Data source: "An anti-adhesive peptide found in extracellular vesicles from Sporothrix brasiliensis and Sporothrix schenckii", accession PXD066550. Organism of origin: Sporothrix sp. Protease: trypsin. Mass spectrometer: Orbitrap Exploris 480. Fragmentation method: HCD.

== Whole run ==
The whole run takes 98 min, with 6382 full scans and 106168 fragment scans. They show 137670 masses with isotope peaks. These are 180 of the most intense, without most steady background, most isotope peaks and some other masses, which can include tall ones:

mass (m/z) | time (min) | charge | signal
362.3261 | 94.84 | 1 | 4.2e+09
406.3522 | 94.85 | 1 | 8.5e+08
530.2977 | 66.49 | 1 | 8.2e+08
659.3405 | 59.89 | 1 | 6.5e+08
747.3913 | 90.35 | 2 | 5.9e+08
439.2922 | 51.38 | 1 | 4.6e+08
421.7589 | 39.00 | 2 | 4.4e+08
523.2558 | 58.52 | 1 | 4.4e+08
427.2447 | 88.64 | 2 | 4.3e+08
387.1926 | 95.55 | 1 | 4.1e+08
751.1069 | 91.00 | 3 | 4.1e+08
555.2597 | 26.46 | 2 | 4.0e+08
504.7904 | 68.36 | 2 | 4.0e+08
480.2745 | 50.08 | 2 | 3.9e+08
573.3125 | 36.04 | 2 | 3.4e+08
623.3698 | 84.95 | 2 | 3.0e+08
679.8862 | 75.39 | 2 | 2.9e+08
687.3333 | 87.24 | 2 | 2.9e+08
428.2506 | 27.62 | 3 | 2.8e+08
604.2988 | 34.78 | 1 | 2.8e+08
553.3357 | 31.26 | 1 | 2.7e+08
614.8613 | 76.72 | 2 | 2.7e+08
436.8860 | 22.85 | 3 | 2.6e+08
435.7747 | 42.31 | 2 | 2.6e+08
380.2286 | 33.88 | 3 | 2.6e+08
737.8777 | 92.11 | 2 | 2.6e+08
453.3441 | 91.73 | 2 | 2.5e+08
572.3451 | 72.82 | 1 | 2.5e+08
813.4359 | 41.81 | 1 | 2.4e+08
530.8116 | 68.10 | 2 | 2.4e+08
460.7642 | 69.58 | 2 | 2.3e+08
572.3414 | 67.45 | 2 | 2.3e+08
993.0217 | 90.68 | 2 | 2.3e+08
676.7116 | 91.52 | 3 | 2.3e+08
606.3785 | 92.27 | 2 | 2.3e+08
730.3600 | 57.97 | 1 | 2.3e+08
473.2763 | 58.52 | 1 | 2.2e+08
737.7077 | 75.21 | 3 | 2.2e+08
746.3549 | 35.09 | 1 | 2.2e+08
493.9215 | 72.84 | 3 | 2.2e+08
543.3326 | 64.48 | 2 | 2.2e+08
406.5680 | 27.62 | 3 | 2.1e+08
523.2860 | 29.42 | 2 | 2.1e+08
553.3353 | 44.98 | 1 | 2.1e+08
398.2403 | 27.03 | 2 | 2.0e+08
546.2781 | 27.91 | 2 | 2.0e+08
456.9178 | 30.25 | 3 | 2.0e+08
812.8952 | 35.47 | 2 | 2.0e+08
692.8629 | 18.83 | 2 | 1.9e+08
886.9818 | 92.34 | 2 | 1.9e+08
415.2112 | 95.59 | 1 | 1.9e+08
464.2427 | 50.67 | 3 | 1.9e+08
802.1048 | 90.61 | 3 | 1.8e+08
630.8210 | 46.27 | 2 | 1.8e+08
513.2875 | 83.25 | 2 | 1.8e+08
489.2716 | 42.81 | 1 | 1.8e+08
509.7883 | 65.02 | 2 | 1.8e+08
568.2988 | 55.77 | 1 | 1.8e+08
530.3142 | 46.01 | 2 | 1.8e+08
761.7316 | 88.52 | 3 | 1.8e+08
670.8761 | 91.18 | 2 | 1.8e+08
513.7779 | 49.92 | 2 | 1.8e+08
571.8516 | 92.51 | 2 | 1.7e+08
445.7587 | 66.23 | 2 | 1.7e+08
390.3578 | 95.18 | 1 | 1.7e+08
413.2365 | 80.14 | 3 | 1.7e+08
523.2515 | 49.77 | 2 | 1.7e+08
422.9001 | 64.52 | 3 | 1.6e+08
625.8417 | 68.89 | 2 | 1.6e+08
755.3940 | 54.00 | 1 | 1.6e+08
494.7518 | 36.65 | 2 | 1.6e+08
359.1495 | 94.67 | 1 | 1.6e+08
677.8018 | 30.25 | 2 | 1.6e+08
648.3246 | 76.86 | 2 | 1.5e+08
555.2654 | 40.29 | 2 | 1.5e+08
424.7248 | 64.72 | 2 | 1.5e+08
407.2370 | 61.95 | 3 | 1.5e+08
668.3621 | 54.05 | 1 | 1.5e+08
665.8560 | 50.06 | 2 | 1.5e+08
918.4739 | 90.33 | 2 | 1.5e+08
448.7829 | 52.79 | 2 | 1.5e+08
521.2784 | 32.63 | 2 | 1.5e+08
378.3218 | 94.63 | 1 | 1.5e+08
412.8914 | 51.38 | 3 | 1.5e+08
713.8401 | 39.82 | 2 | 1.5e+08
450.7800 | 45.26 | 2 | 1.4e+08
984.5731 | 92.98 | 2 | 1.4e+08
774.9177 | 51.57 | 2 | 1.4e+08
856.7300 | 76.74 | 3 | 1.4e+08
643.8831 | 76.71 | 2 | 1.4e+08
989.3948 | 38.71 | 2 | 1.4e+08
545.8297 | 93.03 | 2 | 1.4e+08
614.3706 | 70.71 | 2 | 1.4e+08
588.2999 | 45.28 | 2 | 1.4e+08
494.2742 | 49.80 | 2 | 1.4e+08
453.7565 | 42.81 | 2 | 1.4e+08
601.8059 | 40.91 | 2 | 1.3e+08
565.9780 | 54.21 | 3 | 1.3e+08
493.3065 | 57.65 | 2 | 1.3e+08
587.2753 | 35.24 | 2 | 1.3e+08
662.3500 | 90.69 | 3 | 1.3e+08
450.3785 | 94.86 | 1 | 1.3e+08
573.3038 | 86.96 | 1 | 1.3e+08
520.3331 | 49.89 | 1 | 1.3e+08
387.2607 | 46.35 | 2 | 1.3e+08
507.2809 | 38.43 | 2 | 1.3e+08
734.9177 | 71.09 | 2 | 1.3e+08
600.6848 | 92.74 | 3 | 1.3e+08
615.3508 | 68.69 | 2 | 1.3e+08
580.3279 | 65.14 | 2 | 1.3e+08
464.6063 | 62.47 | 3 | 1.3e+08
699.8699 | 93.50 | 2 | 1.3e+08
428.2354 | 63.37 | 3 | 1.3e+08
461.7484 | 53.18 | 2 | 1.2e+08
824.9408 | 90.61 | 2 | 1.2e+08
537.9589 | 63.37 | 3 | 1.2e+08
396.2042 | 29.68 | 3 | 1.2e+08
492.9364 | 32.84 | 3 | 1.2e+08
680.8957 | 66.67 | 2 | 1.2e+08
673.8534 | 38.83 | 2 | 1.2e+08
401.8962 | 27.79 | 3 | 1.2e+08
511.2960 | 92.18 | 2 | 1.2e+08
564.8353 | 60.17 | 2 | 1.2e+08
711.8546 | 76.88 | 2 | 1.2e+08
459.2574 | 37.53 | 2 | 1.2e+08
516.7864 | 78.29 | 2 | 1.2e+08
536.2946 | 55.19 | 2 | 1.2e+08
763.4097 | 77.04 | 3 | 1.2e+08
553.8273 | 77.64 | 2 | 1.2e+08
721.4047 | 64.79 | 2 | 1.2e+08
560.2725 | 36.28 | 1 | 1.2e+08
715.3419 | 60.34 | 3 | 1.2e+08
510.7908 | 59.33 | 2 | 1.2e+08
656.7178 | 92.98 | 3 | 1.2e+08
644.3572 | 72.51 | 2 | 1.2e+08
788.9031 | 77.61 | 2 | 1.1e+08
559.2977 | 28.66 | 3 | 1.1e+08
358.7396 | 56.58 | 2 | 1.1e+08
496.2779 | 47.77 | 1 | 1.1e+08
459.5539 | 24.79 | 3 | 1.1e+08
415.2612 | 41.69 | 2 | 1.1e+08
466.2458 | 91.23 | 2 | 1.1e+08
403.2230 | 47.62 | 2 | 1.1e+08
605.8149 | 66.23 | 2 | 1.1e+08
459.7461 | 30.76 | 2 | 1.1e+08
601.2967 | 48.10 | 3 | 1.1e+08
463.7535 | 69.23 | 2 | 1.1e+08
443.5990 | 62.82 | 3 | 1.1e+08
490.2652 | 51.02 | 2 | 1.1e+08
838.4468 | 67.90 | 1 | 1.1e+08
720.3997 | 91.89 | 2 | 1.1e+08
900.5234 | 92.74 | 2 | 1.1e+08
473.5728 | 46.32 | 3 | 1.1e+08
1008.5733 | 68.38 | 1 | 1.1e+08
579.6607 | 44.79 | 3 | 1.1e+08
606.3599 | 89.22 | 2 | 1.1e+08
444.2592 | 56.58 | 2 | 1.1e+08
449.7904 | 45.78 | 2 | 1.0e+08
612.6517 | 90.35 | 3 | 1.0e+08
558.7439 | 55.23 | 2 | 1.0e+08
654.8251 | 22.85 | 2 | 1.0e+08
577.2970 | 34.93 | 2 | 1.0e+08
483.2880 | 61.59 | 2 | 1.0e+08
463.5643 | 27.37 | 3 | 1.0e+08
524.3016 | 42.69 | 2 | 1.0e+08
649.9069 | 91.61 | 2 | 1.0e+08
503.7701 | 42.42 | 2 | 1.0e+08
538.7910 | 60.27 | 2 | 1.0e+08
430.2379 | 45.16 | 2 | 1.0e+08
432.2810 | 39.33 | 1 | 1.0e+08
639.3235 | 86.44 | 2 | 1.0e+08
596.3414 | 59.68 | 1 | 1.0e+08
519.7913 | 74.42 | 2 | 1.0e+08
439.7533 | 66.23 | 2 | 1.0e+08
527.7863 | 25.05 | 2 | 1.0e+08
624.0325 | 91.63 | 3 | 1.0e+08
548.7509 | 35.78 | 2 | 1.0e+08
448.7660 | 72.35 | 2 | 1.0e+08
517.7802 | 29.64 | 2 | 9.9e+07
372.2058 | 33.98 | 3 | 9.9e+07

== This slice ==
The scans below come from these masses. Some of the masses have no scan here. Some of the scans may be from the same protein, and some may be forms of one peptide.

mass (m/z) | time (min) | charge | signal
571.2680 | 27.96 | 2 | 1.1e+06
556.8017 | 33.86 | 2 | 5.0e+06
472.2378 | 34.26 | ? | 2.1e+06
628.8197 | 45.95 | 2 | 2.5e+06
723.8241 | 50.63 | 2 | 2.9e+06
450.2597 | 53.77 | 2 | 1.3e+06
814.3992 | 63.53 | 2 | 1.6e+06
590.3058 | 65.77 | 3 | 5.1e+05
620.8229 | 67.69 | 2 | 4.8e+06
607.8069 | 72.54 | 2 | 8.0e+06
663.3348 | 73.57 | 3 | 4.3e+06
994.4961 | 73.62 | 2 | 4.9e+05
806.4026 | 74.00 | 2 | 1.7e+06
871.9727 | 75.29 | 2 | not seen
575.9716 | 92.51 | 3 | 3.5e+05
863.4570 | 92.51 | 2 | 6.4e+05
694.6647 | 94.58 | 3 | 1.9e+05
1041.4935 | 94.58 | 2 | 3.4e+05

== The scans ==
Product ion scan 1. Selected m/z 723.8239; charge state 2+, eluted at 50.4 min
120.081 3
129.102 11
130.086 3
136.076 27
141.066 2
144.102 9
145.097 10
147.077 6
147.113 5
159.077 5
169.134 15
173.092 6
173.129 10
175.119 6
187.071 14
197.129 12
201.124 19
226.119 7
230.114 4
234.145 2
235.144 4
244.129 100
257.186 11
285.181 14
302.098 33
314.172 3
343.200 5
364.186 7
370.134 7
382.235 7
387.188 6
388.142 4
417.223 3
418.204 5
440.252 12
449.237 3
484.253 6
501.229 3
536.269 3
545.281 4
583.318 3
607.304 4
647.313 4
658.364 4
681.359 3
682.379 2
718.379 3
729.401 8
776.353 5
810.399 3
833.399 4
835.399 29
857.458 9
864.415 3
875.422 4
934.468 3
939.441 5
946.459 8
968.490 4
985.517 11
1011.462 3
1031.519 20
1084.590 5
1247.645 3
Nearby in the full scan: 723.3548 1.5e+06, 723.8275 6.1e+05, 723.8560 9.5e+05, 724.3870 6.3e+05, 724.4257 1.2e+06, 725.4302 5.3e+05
Fragment ions:
147.11 → y1
234.15 → y2
681.36 → y7
810.40 → y8
939.44 → y9
173.09 → b2
129.10 → y1-H2O
130.09 → y1-NH3
364.19 → y3-NH3
145.10 → a2
120.08 → imm(F)
136.08 → imm(Y)
Top candidate: TADGYEEASAAFSK
Assignment confidence: probable, 90%
Alternatives: none
From: TOM (Translocase of outer membrane) complex component (TOM70, A0ABP0DSN4, Sporothrix epigloea)

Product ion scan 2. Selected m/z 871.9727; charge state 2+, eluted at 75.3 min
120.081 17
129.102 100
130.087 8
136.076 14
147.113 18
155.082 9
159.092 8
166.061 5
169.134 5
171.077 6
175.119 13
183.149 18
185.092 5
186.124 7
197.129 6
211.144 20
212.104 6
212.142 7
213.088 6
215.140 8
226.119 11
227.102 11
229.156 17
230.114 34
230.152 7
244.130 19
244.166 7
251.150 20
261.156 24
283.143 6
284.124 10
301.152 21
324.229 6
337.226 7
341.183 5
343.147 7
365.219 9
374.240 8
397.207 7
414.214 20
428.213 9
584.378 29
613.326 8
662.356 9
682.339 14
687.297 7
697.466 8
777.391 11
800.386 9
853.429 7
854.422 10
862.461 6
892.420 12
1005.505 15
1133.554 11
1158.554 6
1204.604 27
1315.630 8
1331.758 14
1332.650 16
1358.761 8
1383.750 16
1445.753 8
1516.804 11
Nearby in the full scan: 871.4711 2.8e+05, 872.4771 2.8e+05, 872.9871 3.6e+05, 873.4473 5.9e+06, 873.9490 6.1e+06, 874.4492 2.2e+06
Fragment ions:
147.11 → y1
261.16 → y2
374.24 → y3
584.38 → y5
697.47 → y6
1383.75 → y12
129.10 → y1-H2O
130.09 → y1-NH3
244.13 → y2-NH3
213.09 → b2-H2O
341.18 → b3-H2O
862.46 → p-H2O++
Top candidate: ETKPMNMNVLPLINK picked at isotope +1
Assignment confidence: probable, 90%
Alternatives: none
From: TOM (Translocase of outer membrane) complex component (TOM70, A0ABP0DSN4, Sporothrix epigloea)

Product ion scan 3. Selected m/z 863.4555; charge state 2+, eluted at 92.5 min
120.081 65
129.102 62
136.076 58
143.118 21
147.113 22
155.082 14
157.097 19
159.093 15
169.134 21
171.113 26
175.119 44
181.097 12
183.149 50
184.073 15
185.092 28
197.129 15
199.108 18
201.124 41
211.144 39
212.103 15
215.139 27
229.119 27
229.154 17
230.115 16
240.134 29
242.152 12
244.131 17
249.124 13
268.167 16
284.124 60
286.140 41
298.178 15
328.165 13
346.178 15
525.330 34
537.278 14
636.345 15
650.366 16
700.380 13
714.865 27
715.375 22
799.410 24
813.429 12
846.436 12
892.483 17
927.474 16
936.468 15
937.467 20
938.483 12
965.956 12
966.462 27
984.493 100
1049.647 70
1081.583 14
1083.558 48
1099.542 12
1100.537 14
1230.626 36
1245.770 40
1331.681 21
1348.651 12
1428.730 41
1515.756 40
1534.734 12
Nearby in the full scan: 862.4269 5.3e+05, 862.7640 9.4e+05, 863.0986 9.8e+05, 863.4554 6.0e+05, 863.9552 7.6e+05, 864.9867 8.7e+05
Fragment ions:
175.12 → y1
537.28 → y4
650.37 → y5
813.43 → y6
927.47 → y7
984.49 → y8
1083.56 → y9
1230.63 → y10
1331.68 → y11
1428.73 → y12
714.87 → y12++
1515.76 → y13
211.14 → b2
298.18 → b3
183.15 → a2
129.10 → int. VG-CO
157.10 → int. VG
171.11 → int. PT-CO
181.10 → int. PT-H2O
185.09 → int. PS
199.11 → int. PT
242.15 → int. LQ
249.12 → int. TF
286.14 → int. SPT
328.17 → int. PTF-H2O
346.18 → int. PTF
120.08 → imm(F)
136.08 → imm(Y)
Top candidate: LPSPTFVGNYLQSFR
Assignment confidence: confident, 99%
Alternatives: none
From: TOM (Translocase of outer membrane) complex component (TOM70, A0ABP0DSN4, Sporothrix epigloea)

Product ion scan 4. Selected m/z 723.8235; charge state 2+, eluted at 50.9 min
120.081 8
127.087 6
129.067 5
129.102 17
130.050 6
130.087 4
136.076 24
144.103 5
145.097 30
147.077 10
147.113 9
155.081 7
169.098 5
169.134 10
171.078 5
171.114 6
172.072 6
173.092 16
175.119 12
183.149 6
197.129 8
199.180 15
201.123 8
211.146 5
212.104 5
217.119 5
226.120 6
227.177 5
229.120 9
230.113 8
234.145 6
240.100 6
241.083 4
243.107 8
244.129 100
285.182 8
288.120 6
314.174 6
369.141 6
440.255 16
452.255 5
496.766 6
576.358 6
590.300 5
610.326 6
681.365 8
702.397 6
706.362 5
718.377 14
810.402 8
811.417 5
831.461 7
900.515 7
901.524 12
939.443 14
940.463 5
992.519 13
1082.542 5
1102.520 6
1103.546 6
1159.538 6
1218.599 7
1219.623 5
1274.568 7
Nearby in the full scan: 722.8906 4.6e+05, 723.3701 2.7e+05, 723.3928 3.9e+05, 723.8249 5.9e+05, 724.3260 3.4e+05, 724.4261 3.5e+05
The same precursor as scan 1. Recurring here: scan 1's b2, y1, y2, y7, y8 and y9.
Fragment ions:
147.11 → y1
234.15 → y2
452.26 → y4
610.33 → y6
681.37 → y7
810.40 → y8
939.44 → y9
1102.52 → y10
1159.54 → y11
1274.57 → y12
173.09 → b2
288.12 → b3
129.10 → y1-H2O
130.09 → y1-NH3
217.12 → y2-NH3
155.08 → b2-H2O
145.10 → a2
212.10 → int. ASA-H2O
230.11 → int. ASA
120.08 → imm(F)
136.08 → imm(Y)
Top candidate: TADGYEEASAAFSK
Assignment confidence: confident, 99%
Alternatives: none
From: TOM (Translocase of outer membrane) complex component (TOM70, A0ABP0DSN4, Sporothrix epigloea)

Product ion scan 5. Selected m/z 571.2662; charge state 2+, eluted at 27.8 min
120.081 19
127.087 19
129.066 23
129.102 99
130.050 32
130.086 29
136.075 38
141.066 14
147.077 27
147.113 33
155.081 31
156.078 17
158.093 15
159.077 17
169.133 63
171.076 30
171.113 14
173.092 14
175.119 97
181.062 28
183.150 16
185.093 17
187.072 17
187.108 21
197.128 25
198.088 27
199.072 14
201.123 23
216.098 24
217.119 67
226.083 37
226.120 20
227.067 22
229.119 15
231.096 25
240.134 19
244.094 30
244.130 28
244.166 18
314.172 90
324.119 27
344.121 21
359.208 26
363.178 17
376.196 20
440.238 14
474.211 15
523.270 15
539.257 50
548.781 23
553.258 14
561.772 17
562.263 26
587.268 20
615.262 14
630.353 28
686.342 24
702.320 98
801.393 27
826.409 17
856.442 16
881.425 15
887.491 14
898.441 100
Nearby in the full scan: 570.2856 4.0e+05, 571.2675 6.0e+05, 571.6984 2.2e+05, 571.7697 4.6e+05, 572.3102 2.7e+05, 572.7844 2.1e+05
Fragment ions:
175.12 → y1
376.20 → y3
539.26 → y4
702.32 → y5
801.39 → y6
898.44 → y7
244.09 → b2
158.09 → y1-NH3
881.43 → y7-NH3
226.08 → b2-H2O
227.07 → b2-NH3
324.12 → b3-NH3
216.10 → a2
562.26 → p-H2O++
136.08 → imm(Y)
Top candidate: QDPVYYSNR
Assignment confidence: confident, 99%
Alternatives: none
From: TOM (Translocase of outer membrane) complex component (TOM70, A0ABP0DSN4, Sporothrix epigloea)

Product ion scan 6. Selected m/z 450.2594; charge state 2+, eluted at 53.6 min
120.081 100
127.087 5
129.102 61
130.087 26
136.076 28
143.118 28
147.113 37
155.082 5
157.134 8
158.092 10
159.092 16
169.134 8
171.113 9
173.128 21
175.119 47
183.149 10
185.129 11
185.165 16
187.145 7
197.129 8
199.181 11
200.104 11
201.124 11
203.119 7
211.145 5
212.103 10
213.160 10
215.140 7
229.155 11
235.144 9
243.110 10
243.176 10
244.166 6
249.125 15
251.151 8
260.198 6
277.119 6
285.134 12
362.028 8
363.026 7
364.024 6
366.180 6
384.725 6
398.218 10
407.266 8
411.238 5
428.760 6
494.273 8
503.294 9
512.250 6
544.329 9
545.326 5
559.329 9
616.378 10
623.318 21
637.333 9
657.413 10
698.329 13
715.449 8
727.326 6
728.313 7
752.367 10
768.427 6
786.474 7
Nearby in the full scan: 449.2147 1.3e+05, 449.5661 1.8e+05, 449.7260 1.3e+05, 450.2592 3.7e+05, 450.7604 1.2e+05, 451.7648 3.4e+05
Fragment ions:
147.11 → y1
260.20 → y2
407.27 → y3
544.33 → y4
657.41 → y5
243.11 → b2
129.10 → y1-H2O
130.09 → y1-NH3
384.73 → y6-NH3++
398.22 → int. LHF
120.08 → imm(F)
Top candidate: (+43.01)-AQLHFIK
Assignment confidence: probable, 90%
Alternatives: none
From: TOM (Translocase of outer membrane) complex component (TOM70, A0ABP0DSN4, Sporothrix epigloea)

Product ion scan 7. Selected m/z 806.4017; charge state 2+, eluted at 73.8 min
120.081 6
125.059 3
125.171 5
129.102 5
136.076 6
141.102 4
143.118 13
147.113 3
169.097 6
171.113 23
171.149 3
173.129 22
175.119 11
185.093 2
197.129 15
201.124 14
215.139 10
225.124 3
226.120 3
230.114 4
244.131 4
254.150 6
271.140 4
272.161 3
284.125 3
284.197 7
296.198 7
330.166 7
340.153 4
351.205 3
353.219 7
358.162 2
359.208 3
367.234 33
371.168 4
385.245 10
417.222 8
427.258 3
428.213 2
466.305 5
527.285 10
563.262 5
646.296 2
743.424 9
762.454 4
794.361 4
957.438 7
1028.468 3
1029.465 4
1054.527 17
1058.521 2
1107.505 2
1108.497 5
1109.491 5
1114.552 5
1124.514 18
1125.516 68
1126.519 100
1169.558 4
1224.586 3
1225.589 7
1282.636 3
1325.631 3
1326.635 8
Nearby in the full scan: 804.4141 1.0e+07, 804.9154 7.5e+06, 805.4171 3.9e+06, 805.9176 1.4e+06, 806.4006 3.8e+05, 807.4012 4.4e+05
Fragment ions:
147.11 → y1
1054.53 → y9
1169.56 → y10
1282.64 → y11
201.12 → b2
330.17 → b3
129.10 → y1-H2O
173.13 → a2
136.08 → imm(Y)
Top candidate: SIELDPSMTQSYIK
Assignment confidence: probable, 90%
Alternatives: none
From: TOM (Translocase of outer membrane) complex component (TOM70, A0ABP0DSN4, Sporothrix epigloea)

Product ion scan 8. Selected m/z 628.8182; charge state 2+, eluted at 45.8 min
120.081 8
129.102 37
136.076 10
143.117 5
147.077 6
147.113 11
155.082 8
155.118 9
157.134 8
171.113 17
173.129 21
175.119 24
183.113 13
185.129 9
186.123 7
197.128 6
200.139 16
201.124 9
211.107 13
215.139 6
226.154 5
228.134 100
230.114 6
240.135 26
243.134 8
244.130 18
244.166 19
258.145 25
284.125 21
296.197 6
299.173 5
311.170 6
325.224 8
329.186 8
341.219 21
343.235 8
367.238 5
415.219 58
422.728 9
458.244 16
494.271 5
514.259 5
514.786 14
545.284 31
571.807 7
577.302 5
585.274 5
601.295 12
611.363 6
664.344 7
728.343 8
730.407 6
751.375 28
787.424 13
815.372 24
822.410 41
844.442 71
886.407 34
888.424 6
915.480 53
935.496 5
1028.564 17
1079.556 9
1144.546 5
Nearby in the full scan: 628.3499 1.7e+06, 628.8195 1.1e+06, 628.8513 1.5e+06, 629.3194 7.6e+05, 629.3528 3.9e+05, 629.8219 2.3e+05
Fragment ions:
175.12 → y1
494.27 → y4
728.34 → y6
815.37 → y7
886.41 → y8
171.11 → b2
258.15 → b3
664.34 → y6-CH4SO
751.38 → y7-CH4SO
822.41 → y8-CH4SO
935.50 → y9-CH4SO
240.14 → b3-H2O
143.12 → a2
120.08 → imm(F)
Top candidate: LGSIASSM(+15.99)ATFR
Assignment confidence: confident, 99%
Alternatives: none
From: TOM (Translocase of outer membrane) complex component (TOM70, A0ABP0DSN4, Sporothrix epigloea)

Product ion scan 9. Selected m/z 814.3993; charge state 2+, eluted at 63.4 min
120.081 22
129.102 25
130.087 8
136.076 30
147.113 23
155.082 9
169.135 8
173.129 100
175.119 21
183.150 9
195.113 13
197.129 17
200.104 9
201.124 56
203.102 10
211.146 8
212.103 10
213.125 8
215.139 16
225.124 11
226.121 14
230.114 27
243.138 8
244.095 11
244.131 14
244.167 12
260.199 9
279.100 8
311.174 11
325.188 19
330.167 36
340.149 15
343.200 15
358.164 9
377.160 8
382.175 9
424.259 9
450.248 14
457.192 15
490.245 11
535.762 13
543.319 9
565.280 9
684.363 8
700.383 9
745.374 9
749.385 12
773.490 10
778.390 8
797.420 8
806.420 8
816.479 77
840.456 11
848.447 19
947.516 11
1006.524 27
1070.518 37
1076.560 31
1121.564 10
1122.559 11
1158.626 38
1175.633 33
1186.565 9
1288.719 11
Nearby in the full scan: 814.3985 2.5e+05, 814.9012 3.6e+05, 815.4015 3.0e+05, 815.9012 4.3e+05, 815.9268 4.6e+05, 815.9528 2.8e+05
Compared with scan 7, the neutral mass is about 16.00 Da heavier. The peaks in common include that scan's b2, b3 and y1. Moved by the same mass: that scan's y9 to 1070.52.
Fragment ions:
147.11 → y1
260.20 → y2
1070.52 → y9
535.76 → y9++
201.12 → b2
330.17 → b3
129.10 → y1-H2O
130.09 → y1-NH3
1006.52 → y9-CH4SO
173.13 → a2
340.15 → int. ELD-H2O
358.16 → int. ELD
136.08 → imm(Y)
Top candidate: SIELDPSM(+15.99)TQSYIK
Assignment confidence: probable, 90%
Alternatives: none
From: TOM (Translocase of outer membrane) complex component (TOM70, A0ABP0DSN4, Sporothrix epigloea)

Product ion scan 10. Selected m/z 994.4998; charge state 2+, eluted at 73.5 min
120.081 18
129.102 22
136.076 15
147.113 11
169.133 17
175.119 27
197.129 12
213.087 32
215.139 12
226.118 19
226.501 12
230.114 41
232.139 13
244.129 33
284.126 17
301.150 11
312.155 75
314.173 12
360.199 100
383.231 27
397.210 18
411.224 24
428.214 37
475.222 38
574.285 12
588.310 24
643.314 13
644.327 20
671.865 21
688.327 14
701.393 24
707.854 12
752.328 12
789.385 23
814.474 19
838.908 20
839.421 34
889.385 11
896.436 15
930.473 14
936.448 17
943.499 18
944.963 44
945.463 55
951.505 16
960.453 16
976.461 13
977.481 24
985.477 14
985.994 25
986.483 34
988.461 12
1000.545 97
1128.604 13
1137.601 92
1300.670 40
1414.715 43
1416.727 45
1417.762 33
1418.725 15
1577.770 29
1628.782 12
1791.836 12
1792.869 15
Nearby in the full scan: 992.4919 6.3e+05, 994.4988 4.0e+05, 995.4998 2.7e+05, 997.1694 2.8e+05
Fragment ions:
175.12 → y1
232.14 → y2
360.20 → y3
475.22 → y4
588.31 → y5
701.39 → y6
814.47 → y7
1000.55 → y9
1137.60 → y10
1300.67 → y11
1414.72 → y12
707.85 → y12++
1577.77 → y13
789.39 → y13++
838.91 → y14++
1791.84 → y15
896.44 → y15++
944.96 → y16++
197.13 → b2
312.16 → b3
411.22 → b4
574.29 → b5
688.33 → b6
988.46 → b8
1628.78 → b14
936.45 → y16-NH3++
169.13 → a2
383.23 → a4
960.45 → a8
985.48 → p-H2O++
985.99 → p-NH3++
213.09 → int. PD
752.33 → int. PDVYNY
136.08 → imm(Y)
945.46 → y16++ M+1
Top candidate: VPDVYNYHGELLLDQGR
Assignment confidence: confident, 99%
Alternatives: none
From: TOM (Translocase of outer membrane) complex component (TOM70, A0ABP0DSN4, Sporothrix epigloea)

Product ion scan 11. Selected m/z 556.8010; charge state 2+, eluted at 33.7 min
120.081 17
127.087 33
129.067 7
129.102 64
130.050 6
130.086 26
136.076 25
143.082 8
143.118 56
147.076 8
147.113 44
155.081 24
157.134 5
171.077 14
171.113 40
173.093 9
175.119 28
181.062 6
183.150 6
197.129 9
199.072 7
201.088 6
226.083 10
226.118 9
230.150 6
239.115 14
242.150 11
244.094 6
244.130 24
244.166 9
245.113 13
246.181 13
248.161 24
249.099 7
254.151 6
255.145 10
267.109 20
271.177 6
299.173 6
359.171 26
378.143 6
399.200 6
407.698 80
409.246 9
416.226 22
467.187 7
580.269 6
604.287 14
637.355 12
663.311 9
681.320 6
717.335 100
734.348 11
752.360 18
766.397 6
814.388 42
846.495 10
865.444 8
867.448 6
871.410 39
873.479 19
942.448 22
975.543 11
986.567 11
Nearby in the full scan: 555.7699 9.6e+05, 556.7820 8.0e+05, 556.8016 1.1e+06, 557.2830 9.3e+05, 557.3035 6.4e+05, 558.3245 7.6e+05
Fragment ions:
147.11 → y1
248.16 → y2
846.50 → y8
975.54 → y9
267.11 → b2
467.19 → b4
580.27 → b5
681.32 → b6
752.36 → b7
865.44 → b8
129.10 → y1-H2O
130.09 → y1-NH3
230.15 → y2-H2O
249.10 → b2-H2O
378.14 → b3-H2O
663.31 → b6-H2O
734.35 → b7-H2O
239.12 → a2
Top candidate: HEEALTALTK
Assignment confidence: confident, 99%
Alternatives: none
From: TOM (Translocase of outer membrane) complex component (TOM70, A0ABP0DSN4, Sporothrix epigloea)

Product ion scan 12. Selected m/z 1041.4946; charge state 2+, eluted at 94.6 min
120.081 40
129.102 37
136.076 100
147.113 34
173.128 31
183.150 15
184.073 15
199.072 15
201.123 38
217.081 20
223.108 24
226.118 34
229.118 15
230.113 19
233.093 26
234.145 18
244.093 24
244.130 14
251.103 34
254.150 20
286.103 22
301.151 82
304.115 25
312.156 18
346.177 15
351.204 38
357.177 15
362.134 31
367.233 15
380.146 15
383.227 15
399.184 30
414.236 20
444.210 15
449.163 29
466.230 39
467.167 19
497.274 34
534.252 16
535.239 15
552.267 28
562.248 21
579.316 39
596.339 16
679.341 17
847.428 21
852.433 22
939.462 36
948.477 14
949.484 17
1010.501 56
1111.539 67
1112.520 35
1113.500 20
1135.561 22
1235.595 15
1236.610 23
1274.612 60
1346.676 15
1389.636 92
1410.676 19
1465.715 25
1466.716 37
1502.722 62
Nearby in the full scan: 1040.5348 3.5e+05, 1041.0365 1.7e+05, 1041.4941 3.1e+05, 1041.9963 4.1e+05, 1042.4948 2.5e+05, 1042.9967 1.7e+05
Fragment ions:
147.11 → y1
351.20 → y3
466.23 → y4
579.32 → y5
852.43 → y7
939.46 → y8
1010.50 → y9
1111.54 → y10
1274.61 → y11
1389.64 → y12
1502.72 → y13
251.10 → b2
380.15 → b3
129.10 → y1-H2O
233.09 → b2-H2O
362.13 → b3-H2O
449.16 → b4-H2O
562.25 → b5-H2O
223.11 → a2
173.13 → int. SL-CO
199.07 → int. SE-H2O
201.12 → int. SL
217.08 → int. SE
229.12 → int. LD
286.10 → int. SES-H2O
304.12 → int. SES
120.08 → imm(F)
136.08 → imm(Y)
Top candidate: YSESLLDYTASC(+57.02)IIDGFK
Assignment confidence: confident, 99%
Alternatives: none
From: TOM (Translocase of outer membrane) complex component (TOM70, A0ABP0DSN4, Sporothrix epigloea)

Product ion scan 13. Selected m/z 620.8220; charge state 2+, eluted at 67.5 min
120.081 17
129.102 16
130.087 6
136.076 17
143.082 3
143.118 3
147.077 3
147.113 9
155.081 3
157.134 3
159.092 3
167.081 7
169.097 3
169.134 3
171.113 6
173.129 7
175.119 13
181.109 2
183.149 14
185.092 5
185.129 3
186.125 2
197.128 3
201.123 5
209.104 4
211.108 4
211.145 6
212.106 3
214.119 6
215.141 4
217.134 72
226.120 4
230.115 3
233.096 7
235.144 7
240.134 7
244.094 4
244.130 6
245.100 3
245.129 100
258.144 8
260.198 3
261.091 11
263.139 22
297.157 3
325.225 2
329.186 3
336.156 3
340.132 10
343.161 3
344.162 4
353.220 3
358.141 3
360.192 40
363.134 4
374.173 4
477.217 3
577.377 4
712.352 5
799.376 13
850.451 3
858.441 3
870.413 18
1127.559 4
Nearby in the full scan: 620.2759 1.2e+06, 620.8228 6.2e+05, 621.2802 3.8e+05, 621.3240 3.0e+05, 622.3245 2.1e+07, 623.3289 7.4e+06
Against scan 8, the neutral mass is about 15.99 Da lighter. Shared peaks include scan 8's b2, b3 and y1. Shifted by that mass: that scan's y7 to 799.38, y8 to 870.41.
Fragment ions:
175.12 → y1
799.38 → y7
870.41 → y8
1127.56 → y11
171.11 → b2
258.14 → b3
240.13 → b3-H2O
353.22 → b4-H2O
143.12 → a2
120.08 → imm(F)
Top candidate: LGSIASSMATFR
Assignment confidence: confident, 99%
Alternatives: none
From: TOM (Translocase of outer membrane) complex component (TOM70, A0ABP0DSN4, Sporothrix epigloea)

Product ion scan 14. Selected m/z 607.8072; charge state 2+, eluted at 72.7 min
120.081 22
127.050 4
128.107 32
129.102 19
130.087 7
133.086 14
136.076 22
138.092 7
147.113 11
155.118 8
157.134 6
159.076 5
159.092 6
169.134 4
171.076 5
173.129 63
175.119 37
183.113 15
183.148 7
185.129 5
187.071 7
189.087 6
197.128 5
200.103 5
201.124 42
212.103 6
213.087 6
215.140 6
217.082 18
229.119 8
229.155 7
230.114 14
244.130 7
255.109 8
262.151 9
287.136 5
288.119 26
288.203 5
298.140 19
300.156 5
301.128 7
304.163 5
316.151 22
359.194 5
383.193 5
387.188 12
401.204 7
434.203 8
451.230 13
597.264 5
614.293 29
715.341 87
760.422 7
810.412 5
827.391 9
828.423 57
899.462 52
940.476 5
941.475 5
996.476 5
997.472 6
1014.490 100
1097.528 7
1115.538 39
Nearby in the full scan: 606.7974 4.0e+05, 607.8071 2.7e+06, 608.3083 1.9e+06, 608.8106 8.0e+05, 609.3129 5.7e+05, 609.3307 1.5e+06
Fragment ions:
175.12 → y1
304.16 → y2
451.23 → y3
614.29 → y4
715.34 → y5
828.42 → y6
899.46 → y7
1014.49 → y8
1115.54 → y9
201.12 → b2
316.15 → b3
387.19 → b4
287.14 → y2-NH3
434.20 → y3-NH3
597.26 → y4-NH3
810.41 → y6-H2O
996.48 → y8-H2O
997.47 → y8-NH3
1097.53 → y9-H2O
183.11 → b2-H2O
298.14 → b3-H2O
173.13 → a2
359.19 → a4
157.13 → int. AL-CO
159.08 → int. DA-CO
185.13 → int. AL
187.07 → int. DA
189.09 → int. TD-CO
197.13 → int. LT-H2O
215.14 → int. LT
217.08 → int. TD
288.12 → int. TDA
300.16 → int. DAL
401.20 → int. TDAL
120.08 → imm(F)
136.08 → imm(Y)
Top candidate: VTDALTYFER
Assignment confidence: confident, 99%
Alternatives: none
From: TOM (Translocase of outer membrane) complex component (TOM70, A0ABP0DSN4, Sporothrix epigloea)

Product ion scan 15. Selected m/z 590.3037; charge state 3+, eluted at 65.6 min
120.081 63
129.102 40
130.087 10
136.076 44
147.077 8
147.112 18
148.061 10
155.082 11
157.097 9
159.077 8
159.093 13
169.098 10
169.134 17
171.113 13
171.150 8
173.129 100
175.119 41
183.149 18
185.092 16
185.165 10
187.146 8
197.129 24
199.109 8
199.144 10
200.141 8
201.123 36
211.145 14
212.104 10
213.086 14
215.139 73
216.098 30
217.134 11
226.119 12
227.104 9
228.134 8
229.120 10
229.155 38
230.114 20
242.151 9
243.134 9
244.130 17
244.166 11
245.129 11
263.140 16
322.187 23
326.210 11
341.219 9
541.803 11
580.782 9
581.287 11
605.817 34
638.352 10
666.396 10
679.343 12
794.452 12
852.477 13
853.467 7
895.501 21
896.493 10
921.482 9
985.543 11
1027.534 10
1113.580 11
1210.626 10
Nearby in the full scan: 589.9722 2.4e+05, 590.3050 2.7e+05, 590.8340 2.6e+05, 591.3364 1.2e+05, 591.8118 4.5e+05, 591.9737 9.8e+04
Fragment ions:
175.12 → y1
666.40 → y5
794.45 → y6
895.50 → y7
1113.58 → y9
1210.63 → y10
605.82 → y10++
201.12 → b2
200.14 → y3-NH3++
173.13 → a2
136.08 → imm(Y)
Top candidate: SIELDPSMTQSYIKR picked at isotope +1
Assignment confidence: confident, 99%
Alternatives: none
From: TOM (Translocase of outer membrane) complex component (TOM70, A0ABP0DSN4, Sporothrix epigloea)

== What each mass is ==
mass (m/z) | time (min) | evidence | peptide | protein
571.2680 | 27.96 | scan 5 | QDPVYYSNR | TOM70
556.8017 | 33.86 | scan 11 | HEEALTALTK | TOM70
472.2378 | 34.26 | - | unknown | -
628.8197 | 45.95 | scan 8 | LGSIASSM(+15.99)ATFR | TOM70
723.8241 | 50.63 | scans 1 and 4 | TADGYEEASAAFSK | TOM70
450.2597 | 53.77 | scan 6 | (+43.01)-AQLHFIK | TOM70
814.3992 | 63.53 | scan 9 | SIELDPSM(+15.99)TQSYIK | TOM70
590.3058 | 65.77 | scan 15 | SIELDPSMTQSYIKR picked at isotope +1 | TOM70
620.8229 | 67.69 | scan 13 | LGSIASSMATFR | TOM70
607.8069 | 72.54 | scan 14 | VTDALTYFER | TOM70
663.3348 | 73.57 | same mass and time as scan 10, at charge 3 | VPDVYNYHGELLLDQGR | TOM70
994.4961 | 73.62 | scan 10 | VPDVYNYHGELLLDQGR | TOM70
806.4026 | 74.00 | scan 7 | SIELDPSMTQSYIK | TOM70
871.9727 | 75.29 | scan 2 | ETKPMNMNVLPLINK picked at isotope +1 | TOM70
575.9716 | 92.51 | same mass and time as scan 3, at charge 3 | LPSPTFVGNYLQSFR | TOM70
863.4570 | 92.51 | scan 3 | LPSPTFVGNYLQSFR | TOM70
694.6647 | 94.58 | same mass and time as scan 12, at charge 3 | YSESLLDYTASC(+57.02)IIDGFK | TOM70
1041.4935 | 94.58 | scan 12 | YSESLLDYTASC(+57.02)IIDGFK | TOM70

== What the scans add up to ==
- Scans 1, 2, 3, 4, 5, 6, 7, 8, 9, 10, 11, 12, 13, 14 and 15: 12 peptides of TOM (Translocase of outer membrane) complex component (TOM70, A0ABP0DSN4, Sporothrix epigloea). These scans cover residues 173-181, 225-242, 273-287, 321-334, 362-386, 421-427, 461-472, 481-497, 514-528 and 573-582 of its 628 residues.